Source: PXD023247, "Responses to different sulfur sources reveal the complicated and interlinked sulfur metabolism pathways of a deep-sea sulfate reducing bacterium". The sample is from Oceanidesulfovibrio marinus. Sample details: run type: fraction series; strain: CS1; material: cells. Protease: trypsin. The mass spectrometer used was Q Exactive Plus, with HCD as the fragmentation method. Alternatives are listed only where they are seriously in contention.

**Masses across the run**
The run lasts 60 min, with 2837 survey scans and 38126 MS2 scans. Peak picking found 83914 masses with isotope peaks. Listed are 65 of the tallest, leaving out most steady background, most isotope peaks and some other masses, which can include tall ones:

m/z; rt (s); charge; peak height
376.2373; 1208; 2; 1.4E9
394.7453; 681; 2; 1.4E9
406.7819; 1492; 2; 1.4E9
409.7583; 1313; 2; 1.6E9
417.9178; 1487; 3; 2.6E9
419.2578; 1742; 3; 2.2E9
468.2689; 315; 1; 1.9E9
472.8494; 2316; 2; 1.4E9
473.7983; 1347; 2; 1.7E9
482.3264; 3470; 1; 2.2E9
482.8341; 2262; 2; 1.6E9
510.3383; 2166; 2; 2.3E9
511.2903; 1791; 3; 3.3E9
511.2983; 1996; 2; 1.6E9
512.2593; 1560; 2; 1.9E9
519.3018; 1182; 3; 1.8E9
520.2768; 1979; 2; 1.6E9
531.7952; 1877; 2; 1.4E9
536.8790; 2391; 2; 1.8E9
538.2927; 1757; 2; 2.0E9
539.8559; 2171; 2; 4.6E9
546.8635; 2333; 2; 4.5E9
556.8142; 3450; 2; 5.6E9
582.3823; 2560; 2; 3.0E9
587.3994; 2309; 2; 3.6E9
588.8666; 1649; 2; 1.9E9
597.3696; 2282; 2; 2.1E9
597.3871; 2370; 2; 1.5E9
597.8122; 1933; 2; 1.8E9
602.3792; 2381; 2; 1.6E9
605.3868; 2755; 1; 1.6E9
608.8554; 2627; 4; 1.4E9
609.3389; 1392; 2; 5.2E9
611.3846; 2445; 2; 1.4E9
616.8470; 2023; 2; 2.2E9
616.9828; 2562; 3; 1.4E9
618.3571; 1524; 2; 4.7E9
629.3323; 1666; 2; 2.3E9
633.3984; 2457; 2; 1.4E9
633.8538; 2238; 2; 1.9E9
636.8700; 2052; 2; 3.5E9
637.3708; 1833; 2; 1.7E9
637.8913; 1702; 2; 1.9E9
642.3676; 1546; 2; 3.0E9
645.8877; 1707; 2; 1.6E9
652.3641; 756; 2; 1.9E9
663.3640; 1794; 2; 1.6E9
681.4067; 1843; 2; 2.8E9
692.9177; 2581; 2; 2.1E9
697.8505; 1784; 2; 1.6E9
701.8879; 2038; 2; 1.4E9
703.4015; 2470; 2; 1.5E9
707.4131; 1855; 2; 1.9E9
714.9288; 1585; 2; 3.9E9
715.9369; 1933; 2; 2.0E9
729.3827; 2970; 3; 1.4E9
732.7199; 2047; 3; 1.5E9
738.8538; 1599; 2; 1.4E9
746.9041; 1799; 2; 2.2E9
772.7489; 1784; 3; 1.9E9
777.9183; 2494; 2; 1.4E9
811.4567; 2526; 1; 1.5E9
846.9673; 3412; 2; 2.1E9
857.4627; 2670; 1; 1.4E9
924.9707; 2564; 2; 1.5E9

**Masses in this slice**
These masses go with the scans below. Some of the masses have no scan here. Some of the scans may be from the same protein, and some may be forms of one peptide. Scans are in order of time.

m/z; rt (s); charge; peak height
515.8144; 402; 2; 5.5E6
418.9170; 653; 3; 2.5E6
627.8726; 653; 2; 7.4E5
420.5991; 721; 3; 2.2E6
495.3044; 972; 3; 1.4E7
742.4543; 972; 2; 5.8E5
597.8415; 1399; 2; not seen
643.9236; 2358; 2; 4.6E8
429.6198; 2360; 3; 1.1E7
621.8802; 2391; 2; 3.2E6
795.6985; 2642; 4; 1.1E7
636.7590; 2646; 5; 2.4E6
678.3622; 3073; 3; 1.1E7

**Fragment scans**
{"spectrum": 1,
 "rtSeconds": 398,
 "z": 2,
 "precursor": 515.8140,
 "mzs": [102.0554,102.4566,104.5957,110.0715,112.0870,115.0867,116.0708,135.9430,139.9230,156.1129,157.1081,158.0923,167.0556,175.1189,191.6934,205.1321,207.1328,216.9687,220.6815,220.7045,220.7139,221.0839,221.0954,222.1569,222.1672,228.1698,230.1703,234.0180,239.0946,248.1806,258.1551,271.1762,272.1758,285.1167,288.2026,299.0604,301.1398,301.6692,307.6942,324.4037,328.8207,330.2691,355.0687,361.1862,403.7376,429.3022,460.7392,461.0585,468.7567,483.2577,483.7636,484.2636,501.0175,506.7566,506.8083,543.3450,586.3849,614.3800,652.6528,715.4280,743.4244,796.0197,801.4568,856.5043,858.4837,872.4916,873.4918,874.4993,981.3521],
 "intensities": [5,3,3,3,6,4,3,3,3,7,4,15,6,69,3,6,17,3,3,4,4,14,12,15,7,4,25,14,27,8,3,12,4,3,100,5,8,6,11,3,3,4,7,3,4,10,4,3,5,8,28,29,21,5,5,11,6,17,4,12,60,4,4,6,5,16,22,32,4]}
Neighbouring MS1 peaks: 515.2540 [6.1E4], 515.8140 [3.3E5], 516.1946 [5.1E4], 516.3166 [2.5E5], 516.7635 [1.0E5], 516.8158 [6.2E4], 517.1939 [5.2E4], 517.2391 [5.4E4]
First choice: [+229.1629]-KANAELR, 25% / K[+229.1629]ANAELR, 10%
The peaks do not settle the modification site.
Fragment annotation under the best match: imm E at 102.0554, imm R-NH3 at 112.0870, y1-H2O at 157.1081, y1-NH3 at 158.0923, y1 at 175.1189, intact tag at 230.1703, y2-NH3 at 271.1762, y2 at 288.2026, y5 2+ at 301.6692, b4 2+ at 307.6942, a1 at 330.2691, b2 at 429.3022, precursor-H2O 2+ at 506.8083, b3 at 543.3450, a4 at 586.3849, b4 at 614.3800, a5 at 715.4280, b5 at 743.4244, b6 at 856.5043

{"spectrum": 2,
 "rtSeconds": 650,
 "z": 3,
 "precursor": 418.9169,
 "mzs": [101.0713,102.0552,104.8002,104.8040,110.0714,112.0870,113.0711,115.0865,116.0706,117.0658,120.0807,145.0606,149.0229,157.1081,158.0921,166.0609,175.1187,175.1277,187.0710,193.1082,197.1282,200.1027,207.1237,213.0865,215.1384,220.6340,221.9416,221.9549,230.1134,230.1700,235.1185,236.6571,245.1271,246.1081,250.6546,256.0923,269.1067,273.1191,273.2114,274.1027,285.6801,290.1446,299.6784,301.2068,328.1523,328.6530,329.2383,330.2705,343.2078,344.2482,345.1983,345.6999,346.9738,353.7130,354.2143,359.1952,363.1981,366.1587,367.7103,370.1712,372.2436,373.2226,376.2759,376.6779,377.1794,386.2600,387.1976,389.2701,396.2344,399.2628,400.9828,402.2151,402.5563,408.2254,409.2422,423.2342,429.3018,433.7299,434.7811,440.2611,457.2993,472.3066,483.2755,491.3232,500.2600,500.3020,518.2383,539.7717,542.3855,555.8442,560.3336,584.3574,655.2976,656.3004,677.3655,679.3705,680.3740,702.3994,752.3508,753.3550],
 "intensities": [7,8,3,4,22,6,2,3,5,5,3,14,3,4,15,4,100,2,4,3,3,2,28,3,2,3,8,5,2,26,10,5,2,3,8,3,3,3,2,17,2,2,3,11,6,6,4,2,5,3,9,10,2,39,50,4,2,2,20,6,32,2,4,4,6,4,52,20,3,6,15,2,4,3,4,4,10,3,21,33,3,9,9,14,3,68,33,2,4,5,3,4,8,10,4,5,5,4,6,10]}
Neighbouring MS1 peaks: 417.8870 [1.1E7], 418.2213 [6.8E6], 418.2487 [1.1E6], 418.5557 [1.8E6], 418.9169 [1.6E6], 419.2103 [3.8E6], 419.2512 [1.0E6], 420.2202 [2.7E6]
First choice: SGEIAK[+229.1629]PPAR, 99%
Fragment annotation: imm E at 102.0552, imm R-NH3 at 112.0870, a2 at 117.0658, b2 at 145.0606, y1-H2O at 157.1081, y1-NH3 at 158.0921, y1 at 175.1187, y4 2+ at 220.6340, intact tag at 230.1700, a3 at 246.1081, b3-H2O at 256.0923, b3 at 274.1027, y3 at 343.2078, y5 2+ at 399.2628, y4-NH3 at 423.2342, y6 2+ at 434.7811, y4 at 440.2611, y7 2+ at 491.3232, int IAK[+229.1629] at 542.3855, y8 2+ at 555.8442, y9 2+ at 584.3574

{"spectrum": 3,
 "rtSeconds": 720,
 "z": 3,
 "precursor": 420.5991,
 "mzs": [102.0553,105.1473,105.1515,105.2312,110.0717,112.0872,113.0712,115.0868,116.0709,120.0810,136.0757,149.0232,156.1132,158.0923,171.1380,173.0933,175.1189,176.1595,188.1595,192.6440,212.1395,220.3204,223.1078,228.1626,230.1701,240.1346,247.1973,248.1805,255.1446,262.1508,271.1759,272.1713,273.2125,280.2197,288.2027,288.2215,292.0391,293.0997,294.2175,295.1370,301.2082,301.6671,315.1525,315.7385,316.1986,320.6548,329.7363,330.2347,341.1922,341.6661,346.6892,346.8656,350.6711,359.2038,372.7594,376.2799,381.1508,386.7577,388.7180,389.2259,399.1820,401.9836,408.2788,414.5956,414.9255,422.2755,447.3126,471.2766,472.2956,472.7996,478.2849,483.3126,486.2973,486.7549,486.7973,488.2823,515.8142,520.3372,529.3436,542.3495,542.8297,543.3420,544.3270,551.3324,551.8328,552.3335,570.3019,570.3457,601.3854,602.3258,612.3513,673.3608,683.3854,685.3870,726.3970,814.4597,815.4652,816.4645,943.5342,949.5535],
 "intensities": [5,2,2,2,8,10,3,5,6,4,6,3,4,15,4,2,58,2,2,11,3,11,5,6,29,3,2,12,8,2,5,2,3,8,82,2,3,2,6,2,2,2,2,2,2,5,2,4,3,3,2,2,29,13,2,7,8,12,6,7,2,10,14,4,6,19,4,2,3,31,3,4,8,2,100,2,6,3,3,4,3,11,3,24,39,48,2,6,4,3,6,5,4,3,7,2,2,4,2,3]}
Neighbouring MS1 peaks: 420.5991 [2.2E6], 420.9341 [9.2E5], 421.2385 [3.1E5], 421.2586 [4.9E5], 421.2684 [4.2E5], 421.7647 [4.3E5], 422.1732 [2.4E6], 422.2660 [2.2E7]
First choice: [+229.1629]-K[+229.1629]ANAELR, 99%
Fragment annotation: imm E at 102.0553, imm R-NH3 at 112.0872, y1-NH3 at 158.0923, y1 at 175.1189, intact tag at 230.1701, y2-NH3 at 271.1759, y2 at 288.2027, b1 2+ at 294.2175, y5 2+ at 301.6671, b2 2+ at 329.7363, b3 2+ at 386.7577, precursor-H2O 3+ at 414.5956, precursor-NH3 3+ at 414.9255, b4 2+ at 422.2755, b5-NH3 2+ at 478.2849, b5 2+ at 486.7973, y4 at 488.2823, b6 2+ at 543.3420, y5 at 602.3258, y6 at 673.3608

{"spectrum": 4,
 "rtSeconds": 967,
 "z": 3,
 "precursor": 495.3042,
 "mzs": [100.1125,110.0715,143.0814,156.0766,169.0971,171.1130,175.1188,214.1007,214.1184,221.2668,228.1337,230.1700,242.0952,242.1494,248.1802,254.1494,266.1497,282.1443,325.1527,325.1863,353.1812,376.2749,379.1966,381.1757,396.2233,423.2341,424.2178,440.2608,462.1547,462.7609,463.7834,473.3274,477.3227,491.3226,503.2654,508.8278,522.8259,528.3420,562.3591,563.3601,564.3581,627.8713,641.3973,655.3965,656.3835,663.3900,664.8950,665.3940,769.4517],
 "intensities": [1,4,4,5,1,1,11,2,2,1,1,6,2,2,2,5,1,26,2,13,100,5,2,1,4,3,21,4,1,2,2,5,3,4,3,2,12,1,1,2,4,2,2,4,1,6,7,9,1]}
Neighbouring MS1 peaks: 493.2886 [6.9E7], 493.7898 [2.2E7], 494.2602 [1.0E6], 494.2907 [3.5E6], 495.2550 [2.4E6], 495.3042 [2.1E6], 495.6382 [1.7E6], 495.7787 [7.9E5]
Compared with scan 2, the neutral mass is about 229.16 Da heavier. The peaks in common include that scan's y1, y4 and y7 2+. Moved by the same mass: that scan's b3 to 503.2654.
First choice: [+229.1629]-SGEIAK[+229.1629]PPAR, 90%
Fragment annotation: y1 at 175.1188, intact tag at 230.1700, y4-NH3 at 423.2341, y4 at 440.2608, y7 2+ at 491.3226, b3 at 503.2654, b6 2+ at 522.8259, b9 2+ at 655.3965

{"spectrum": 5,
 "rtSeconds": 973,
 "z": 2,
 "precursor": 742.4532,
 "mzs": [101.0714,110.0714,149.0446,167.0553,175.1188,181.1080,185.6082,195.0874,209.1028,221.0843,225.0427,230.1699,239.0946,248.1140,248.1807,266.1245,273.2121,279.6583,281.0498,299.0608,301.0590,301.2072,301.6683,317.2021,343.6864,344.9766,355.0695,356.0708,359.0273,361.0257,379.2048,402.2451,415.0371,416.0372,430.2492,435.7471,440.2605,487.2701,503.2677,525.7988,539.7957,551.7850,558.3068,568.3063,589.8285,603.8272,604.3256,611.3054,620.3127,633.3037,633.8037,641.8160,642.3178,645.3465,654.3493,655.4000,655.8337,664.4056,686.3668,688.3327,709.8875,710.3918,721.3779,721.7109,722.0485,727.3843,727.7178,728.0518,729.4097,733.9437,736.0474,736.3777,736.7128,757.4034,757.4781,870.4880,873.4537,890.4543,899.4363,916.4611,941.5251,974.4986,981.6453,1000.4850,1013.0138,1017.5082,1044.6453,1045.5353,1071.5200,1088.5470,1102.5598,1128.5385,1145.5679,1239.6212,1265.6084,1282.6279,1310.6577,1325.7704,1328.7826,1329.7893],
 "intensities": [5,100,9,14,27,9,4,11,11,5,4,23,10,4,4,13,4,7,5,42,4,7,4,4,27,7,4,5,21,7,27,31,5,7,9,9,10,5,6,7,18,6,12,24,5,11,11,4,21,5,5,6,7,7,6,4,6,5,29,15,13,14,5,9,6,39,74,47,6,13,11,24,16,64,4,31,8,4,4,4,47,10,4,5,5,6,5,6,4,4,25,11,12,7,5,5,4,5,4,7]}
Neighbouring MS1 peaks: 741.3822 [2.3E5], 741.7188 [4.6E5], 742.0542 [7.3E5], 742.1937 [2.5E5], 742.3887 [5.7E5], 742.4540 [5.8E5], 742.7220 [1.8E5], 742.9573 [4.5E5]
Same neutral mass as scan 4, in a different charge state and at about the same time. Recurring here: scan 4's b3, b9 2+, y1 and y4.
First choice: [+229.1629]-SGEIAK[+229.1629]PPAR, 85%
Fragment annotation: y1 at 175.1188, intact tag at 230.1699, b1 at 317.2021, y4 at 440.2605, b3 at 503.2677, b9 2+ at 655.4000, precursor-NH3 2+ at 733.9437, y7 at 981.6453, b6 at 1044.6453

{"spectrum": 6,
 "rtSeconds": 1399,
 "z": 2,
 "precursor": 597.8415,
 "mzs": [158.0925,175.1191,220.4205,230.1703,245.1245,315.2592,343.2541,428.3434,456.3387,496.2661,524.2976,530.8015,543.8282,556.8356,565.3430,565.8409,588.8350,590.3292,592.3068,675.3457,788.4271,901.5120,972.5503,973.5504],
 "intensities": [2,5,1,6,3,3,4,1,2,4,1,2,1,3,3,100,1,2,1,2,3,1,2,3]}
First choice: [+229.1629]-LLM[+15.9949]ASTASR, 90%
Fragment annotation: y1-NH3 at 158.0925, y1 at 175.1191, intact tag at 230.1703, y2-NH3 at 245.1245, a1 at 315.2592, b1 at 343.2541, a2 at 428.3434, b2 at 456.3387, precursor-CH4SO 2+ at 565.8409, precursor-H2O 2+ at 588.8350, y6 at 592.3068, y7-CH4SO at 675.3457, y8-CH4SO at 788.4271

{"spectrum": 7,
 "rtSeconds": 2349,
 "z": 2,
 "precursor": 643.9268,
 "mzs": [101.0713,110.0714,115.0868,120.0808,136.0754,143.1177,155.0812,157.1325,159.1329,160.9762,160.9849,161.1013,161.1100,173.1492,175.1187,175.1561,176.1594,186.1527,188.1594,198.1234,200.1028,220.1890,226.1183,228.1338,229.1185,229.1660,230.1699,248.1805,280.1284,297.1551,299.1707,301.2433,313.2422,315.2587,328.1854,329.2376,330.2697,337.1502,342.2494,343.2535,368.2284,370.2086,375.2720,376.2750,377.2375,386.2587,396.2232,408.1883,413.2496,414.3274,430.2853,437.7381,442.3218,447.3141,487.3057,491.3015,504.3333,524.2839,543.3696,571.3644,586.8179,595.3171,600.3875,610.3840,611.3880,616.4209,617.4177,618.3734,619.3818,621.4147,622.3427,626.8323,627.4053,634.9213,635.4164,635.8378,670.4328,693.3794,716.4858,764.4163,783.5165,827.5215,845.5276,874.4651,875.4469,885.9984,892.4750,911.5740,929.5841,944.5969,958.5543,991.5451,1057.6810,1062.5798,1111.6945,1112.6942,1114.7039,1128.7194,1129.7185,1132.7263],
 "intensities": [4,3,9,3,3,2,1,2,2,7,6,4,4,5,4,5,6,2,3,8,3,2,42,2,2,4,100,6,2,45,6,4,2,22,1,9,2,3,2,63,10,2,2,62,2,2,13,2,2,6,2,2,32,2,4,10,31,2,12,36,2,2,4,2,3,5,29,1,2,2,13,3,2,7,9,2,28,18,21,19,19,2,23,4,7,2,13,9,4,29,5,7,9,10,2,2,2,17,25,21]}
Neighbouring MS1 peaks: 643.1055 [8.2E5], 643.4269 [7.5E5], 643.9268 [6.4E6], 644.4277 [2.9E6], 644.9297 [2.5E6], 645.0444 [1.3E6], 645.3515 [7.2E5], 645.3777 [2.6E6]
First choice: [+229.1629]-LVEVIQK[+229.1629], 99%
Fragment annotation: imm Q at 101.0713, int VE at 229.1185, intact tag at 230.1699, a1 at 315.2587, int VEV at 328.1854, b1 at 343.2535, y1 at 376.2750, a2 at 414.3274, b2 at 442.3218, y2-NH3 at 487.3057, y2 at 504.3333, a3 at 543.3696, b3 at 571.3644, y3-NH3 at 600.3875, y3 at 617.4177, precursor-H2O 2+ at 634.9213, precursor-NH3 2+ at 635.4164, b4 at 670.4328, y4 at 716.4858, b5 at 783.5165, y5-H2O at 827.5215, y5 at 845.5276, b6 at 911.5740, y6 at 944.5969

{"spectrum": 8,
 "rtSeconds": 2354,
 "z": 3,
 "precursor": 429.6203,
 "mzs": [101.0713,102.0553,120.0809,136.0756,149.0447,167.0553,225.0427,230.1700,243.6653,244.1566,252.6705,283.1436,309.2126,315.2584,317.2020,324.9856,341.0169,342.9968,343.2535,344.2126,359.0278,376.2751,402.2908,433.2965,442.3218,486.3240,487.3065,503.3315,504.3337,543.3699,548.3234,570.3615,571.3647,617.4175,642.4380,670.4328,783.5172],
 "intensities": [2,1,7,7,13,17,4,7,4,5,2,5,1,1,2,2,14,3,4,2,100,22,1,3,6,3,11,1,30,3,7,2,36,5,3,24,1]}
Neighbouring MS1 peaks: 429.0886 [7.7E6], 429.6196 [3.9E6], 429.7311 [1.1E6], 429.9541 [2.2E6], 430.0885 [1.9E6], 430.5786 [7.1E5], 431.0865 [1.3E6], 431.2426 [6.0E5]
Same neutral mass as scan 7, in a different charge state and at about the same time. Shared peaks include scan 7's b1, b2, b3, b4, b5, y1, y2 and y3.
First choice: [+229.1629]-LVEVIQK[+229.1629], 99%
Fragment annotation: imm Q at 101.0713, imm E at 102.0553, intact tag at 230.1700, y2-NH3 2+ at 244.1566, y2 2+ at 252.6705, y3 2+ at 309.2126, a1 at 315.2584, b1 at 343.2535, y1 at 376.2751, b2 at 442.3218, y2-H2O at 486.3240, y2-NH3 at 487.3065, y2 at 504.3337, a3 at 543.3699, b3 at 571.3647, y3 at 617.4175, a4 at 642.4380, b4 at 670.4328, b5 at 783.5172

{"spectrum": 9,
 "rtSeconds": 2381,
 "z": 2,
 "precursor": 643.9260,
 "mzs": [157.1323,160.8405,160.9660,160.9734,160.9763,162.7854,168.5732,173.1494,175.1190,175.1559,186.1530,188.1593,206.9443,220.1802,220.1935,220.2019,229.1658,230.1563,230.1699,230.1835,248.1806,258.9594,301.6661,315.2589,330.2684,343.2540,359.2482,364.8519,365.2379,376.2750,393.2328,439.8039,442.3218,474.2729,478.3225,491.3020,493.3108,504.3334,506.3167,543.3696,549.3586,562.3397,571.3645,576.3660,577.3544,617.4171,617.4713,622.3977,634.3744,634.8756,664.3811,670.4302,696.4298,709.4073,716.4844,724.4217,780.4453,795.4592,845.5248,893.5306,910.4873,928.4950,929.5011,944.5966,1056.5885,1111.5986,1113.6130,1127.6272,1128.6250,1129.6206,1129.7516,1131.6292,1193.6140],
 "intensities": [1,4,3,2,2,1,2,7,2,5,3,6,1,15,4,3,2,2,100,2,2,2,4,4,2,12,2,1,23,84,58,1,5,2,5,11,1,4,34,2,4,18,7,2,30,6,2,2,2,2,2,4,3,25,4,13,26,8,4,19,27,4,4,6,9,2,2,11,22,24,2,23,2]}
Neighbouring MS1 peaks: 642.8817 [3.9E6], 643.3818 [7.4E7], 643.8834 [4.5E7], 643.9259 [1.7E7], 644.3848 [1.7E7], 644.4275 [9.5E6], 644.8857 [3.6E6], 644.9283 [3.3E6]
Same precursor as scan 7. Recurring here: scan 7's b3, b4, y1, y2, y3, y4, y5 and y6.
First choice: [+229.1629]-LVEVIQK[+229.1629], 99%
Fragment annotation: intact tag at 230.1699, a1 at 315.2589, b1 at 343.2540, y1-NH3 at 359.2482, y1 at 376.2750, b2 at 442.3218, y2 at 504.3334, a3 at 543.3696, b3 at 571.3645, y3 at 617.4171, b4 at 670.4302, y4 at 716.4844, y5 at 845.5248, y6 at 944.5966
Likely interfering peptide: [+229.1629]-YLAFADK[+229.1629] (2+), giving y2 at 491.3020, b2 at 506.3167, y3 at 562.3397, b3 at 577.3544, y4 at 709.4073, b4 at 724.4217, y5 at 780.4453, b5 at 795.4592, y6 at 893.5306, b6 at 910.4873

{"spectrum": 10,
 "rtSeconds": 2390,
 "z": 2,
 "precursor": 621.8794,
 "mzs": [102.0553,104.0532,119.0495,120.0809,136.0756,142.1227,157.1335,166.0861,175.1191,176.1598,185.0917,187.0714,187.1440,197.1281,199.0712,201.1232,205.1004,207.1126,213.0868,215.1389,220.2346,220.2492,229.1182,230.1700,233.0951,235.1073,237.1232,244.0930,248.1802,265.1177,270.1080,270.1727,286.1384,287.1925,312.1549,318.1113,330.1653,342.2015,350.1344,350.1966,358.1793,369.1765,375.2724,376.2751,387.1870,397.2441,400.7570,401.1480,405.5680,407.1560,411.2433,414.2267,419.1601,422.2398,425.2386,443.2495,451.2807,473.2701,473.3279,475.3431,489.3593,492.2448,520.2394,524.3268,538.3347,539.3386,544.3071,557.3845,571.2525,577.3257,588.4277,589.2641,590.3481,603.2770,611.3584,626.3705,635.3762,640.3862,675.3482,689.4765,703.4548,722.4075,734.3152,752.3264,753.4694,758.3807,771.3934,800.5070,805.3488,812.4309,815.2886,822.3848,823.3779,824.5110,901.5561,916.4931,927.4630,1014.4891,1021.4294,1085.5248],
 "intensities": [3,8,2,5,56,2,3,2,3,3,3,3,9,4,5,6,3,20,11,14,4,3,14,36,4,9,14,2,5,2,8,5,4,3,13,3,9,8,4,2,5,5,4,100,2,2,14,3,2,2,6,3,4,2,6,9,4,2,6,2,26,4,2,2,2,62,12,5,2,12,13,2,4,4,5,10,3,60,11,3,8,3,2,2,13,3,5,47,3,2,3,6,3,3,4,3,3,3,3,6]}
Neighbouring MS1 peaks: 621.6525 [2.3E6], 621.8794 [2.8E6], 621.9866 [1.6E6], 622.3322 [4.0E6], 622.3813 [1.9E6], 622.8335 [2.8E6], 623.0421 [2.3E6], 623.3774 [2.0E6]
First choice: IDITPDVLK[+229.1629], 99%
Fragment annotation: a2 at 201.1232, b2 at 229.1182, intact tag at 230.1700, int PDV at 312.1549, int DIT at 330.1653, b3 at 342.2015, y1 at 376.2751, y5 2+ at 400.7570, b4-H2O at 425.2386, b4 at 443.2495, y6 2+ at 451.2807, y2 at 489.3593, y3 at 588.4277, y4 at 703.4548, y5 at 800.5070, y6 at 901.5561

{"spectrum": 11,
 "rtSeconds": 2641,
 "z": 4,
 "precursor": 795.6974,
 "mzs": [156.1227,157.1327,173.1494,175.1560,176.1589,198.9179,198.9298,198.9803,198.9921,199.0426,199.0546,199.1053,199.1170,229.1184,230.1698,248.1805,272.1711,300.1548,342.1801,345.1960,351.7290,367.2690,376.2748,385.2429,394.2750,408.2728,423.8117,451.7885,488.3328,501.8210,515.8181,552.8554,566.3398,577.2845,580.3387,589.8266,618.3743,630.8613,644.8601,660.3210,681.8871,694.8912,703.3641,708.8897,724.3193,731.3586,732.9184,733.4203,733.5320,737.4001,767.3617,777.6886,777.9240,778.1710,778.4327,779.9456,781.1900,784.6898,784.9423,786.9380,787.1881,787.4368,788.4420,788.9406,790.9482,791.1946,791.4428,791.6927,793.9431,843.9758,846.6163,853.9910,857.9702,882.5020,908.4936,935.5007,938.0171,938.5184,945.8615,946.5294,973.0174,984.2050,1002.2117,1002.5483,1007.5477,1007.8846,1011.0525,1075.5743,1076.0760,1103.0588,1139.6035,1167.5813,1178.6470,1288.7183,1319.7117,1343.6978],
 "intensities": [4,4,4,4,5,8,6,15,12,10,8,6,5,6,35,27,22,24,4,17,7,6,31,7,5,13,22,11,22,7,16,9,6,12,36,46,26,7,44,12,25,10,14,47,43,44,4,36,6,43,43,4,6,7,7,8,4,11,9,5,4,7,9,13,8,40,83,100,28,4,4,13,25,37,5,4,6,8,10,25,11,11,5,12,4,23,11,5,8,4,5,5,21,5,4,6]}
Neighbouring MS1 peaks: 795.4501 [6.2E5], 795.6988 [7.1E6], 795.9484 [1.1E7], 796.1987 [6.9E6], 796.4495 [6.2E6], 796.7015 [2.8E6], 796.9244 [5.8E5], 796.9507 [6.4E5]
First choice: [+229.1629]-DK[+229.1629]LSQEEQGLQTEMEELK[+229.1629]K[+229.1629], 99%
Fragment annotation: intact tag at 230.1698, b1 at 345.1960, b2 2+ at 351.7290, y2 2+ at 367.2690, y1 at 376.2748, b3 2+ at 408.2728, y3 2+ at 423.8117, b4 2+ at 451.7885, y4 2+ at 488.3328, b5 2+ at 515.8181, y5 2+ at 552.8554, b6 2+ at 580.3387, y6 2+ at 618.3743, b7 2+ at 644.8601, b8 2+ at 708.8897, y8 2+ at 733.4203, y2 at 733.5320, b9 2+ at 737.4001, b10-H2O 2+ at 784.9423, y9-H2O 2+ at 788.4420, y9-NH3 2+ at 788.9406, precursor-H2O 4+ at 791.1946, precursor-NH3 4+ at 791.4428, precursor-NH3 4+ 13C at 791.6927, b10 2+ at 793.9431, y3 at 846.6163, y10 2+ at 853.9910, b11 2+ at 857.9702, y11 2+ at 882.5020, b12 2+ at 908.4936, b18 3+ at 935.5007, y12-NH3 2+ at 938.0171, y12-NH3 2+ 13C at 938.5184, y18 3+ at 945.8615, y12 2+ at 946.5294, b13 2+ at 973.0174, y13 2+ at 1011.0525, y14 2+ at 1075.5743, y14 2+ 13C at 1076.0760, b15 2+ at 1103.0588, y15 2+ at 1139.6035, b16 2+ at 1167.5813, b7 at 1288.7183

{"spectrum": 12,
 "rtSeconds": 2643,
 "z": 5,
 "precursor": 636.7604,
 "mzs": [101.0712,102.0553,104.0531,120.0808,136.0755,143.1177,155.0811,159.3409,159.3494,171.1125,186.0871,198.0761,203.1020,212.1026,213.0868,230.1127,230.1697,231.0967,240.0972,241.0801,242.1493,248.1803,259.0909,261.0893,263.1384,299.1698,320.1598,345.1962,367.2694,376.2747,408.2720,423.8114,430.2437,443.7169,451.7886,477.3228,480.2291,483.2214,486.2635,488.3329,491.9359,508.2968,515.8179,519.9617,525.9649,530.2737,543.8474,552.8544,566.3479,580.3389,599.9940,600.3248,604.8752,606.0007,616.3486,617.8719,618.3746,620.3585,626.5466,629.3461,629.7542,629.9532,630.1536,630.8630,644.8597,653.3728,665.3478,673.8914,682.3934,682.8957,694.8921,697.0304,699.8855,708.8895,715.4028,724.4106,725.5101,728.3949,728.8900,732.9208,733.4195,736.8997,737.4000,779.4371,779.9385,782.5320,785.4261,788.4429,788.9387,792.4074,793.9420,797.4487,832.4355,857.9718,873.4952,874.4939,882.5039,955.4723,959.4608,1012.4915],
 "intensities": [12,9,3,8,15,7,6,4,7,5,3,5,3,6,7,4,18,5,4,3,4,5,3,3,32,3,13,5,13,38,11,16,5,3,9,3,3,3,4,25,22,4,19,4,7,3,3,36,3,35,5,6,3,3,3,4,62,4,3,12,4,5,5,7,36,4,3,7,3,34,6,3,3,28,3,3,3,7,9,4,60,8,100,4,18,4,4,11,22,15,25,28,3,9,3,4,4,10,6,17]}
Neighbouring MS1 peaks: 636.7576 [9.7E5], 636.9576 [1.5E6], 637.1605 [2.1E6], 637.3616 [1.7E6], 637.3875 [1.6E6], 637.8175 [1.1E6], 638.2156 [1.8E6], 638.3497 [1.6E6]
The same neutral mass as scan 11, in a different charge state and at about the same time. Recurring here: scan 11's y1, y2 2+, y3 2+, y4 2+, y5 2+, y6 2+, y8 2+ and y11 2+.
First choice: [+229.1629]-DK[+229.1629]LSQEEQGLQTEMEELK[+229.1629]K[+229.1629], 99%
Fragment annotation: imm Q at 101.0712, imm E at 102.0553, imm M at 104.0531, int GL-CO at 143.1177, int GL at 171.1125, int QG at 186.0871, int TE-CO at 203.1020, int QT-H2O at 212.1026, int TE-H2O at 213.0868, int QT at 230.1127, intact tag at 230.1697, int TE at 231.0967, int EE-H2O at 241.0801, int LQ at 242.1493, int EE at 259.0909, int EM at 261.0893, int QGL at 299.1698, b1 at 345.1962, y2 2+ at 367.2694, y1 at 376.2747, b3 2+ at 408.2720, y3 2+ at 423.8114, b4 2+ at 451.7886, y4 2+ at 488.3329, b5 2+ at 515.8179, y5-H2O 2+ at 543.8474, y5 2+ at 552.8544, b6 2+ at 580.3389, y6 2+ at 618.3746, b7 2+ at 644.8597, y7-H2O 2+ at 673.8914, y7 2+ at 682.8957, b8-H2O 2+ at 699.8855, b8 2+ at 708.8895, y8-H2O 2+ at 724.4106, b9-H2O 2+ at 728.3949, b9-NH3 2+ at 728.8900, y8 2+ at 733.4195, b9 2+ at 737.4000, b10-NH3 2+ at 785.4261, y9-H2O 2+ at 788.4429, y9-NH3 2+ at 788.9387, b10 2+ at 793.9420, y9 2+ at 797.4487, b11 2+ at 857.9718, y11-H2O 2+ at 873.4952, y11 2+ at 882.5039

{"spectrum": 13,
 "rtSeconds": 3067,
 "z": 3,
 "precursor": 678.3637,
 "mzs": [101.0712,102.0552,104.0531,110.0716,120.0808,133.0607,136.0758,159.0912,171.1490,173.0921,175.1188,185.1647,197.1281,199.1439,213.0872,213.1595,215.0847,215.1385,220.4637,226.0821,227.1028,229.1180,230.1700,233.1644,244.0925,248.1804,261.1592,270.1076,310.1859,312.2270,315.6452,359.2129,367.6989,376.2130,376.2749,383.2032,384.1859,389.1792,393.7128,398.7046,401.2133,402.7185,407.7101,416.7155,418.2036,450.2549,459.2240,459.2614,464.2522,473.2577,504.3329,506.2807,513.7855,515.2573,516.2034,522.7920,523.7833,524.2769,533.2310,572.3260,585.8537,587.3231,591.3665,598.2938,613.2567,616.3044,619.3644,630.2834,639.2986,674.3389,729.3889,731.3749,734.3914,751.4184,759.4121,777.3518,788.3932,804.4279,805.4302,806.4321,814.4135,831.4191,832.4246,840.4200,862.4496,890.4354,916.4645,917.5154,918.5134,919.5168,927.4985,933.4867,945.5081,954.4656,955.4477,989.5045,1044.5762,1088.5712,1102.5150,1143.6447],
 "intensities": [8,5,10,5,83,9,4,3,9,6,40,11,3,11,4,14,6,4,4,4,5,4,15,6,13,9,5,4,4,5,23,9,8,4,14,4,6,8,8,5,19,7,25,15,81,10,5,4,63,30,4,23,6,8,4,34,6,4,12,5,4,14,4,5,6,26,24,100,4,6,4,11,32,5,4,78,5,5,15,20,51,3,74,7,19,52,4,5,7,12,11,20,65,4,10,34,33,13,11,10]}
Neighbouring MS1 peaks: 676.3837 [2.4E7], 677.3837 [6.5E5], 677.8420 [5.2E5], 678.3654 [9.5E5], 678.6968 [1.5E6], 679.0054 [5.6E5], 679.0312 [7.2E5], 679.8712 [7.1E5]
First choice: [+229.1629]-ELDSGTIVVLFPDGGER, 99%
Fragment annotation: imm E at 102.0552, imm F at 120.0808, int VV-CO at 171.1490, y1 at 175.1188, int IV-CO at 185.1647, int TI-H2O at 197.1281, int VV at 199.1439, int PD at 213.0872, int IV at 213.1595, int TI at 215.1385, int GGE-H2O at 226.0821, int LD at 229.1180, intact tag at 230.1700, int LF-CO at 233.1644, int GGE at 244.0925, int LF at 261.1592, int PDG at 270.1076, int IVV at 312.2270, y6 2+ at 315.6452, b1 at 359.2129, y7 2+ at 389.1792, y4 at 418.2036, y5-NH3 at 516.2034, y5 at 533.2310, b3 at 587.3231, y6-NH3 at 613.2567, y6 at 630.2834, b5 at 731.3749, y7 at 777.3518, a6 at 804.4279, b6-H2O at 814.4135, b6 at 832.4246, y8 at 890.4354, a7 at 917.5154, b7-H2O at 927.4985, b7 at 945.5081, y9 at 989.5045, b8 at 1044.5762, y10 at 1088.5712, b9 at 1143.6447

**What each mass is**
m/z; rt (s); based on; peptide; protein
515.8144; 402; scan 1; [+229.1629]-KANAELR (only a guess); OmpH family outer membrane protein (A0A6P1ZAS1), if the peptide is right
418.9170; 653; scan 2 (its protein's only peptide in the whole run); SGEIAK[+229.1629]PPAR; rpmB (rests on one peptide)
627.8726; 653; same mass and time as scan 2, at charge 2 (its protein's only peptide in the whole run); SGEIAK[+229.1629]PPAR; rpmB (rests on one peptide)
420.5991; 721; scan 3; [+229.1629]-K[+229.1629]ANAELR; OmpH family outer membrane protein (A0A6P1ZAS1)
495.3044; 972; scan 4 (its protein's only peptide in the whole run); [+229.1629]-SGEIAK[+229.1629]PPAR; rpmB (rests on one peptide)
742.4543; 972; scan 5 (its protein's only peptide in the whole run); [+229.1629]-SGEIAK[+229.1629]PPAR; rpmB (rests on one peptide)
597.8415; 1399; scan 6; [+229.1629]-LLM[+15.9949]ASTASR; cysteine synthase (A0ABX6NFW0)
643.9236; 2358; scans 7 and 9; [+229.1629]-LVEVIQK[+229.1629]; OmpH family outer membrane protein (A0A6P1ZAS1)
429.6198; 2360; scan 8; [+229.1629]-LVEVIQK[+229.1629]; OmpH family outer membrane protein (A0A6P1ZAS1)
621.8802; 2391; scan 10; IDITPDVLK[+229.1629]; OmpH family outer membrane protein (A0A6P1ZAS1)
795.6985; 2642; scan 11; [+229.1629]-DK[+229.1629]LSQEEQGLQTEMEELK[+229.1629]K[+229.1629]; OmpH family outer membrane protein (A0A6P1ZAS1)
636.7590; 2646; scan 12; [+229.1629]-DK[+229.1629]LSQEEQGLQTEMEELK[+229.1629]K[+229.1629]; OmpH family outer membrane protein (A0A6P1ZAS1)
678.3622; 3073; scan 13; [+229.1629]-ELDSGTIVVLFPDGGER; cysteine synthase (A0ABX6NFW0)

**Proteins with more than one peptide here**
- Scans 3, 7, 8, 9, 10, 11 and 12: 4 peptides of OmpH family outer membrane protein (DQK91_20255, A0A6P1ZAS1). These scans cover residues 42-48, 56-74, 124-130 and 155-163 of its 169 residues. Scan 1 may belong here too.
- Scans 6 and 13: 2 peptides of cysteine synthase (E8L03_09290, A0ABX6NFW0). These scans cover residues 94-102 and 276-292 of its 770 residues.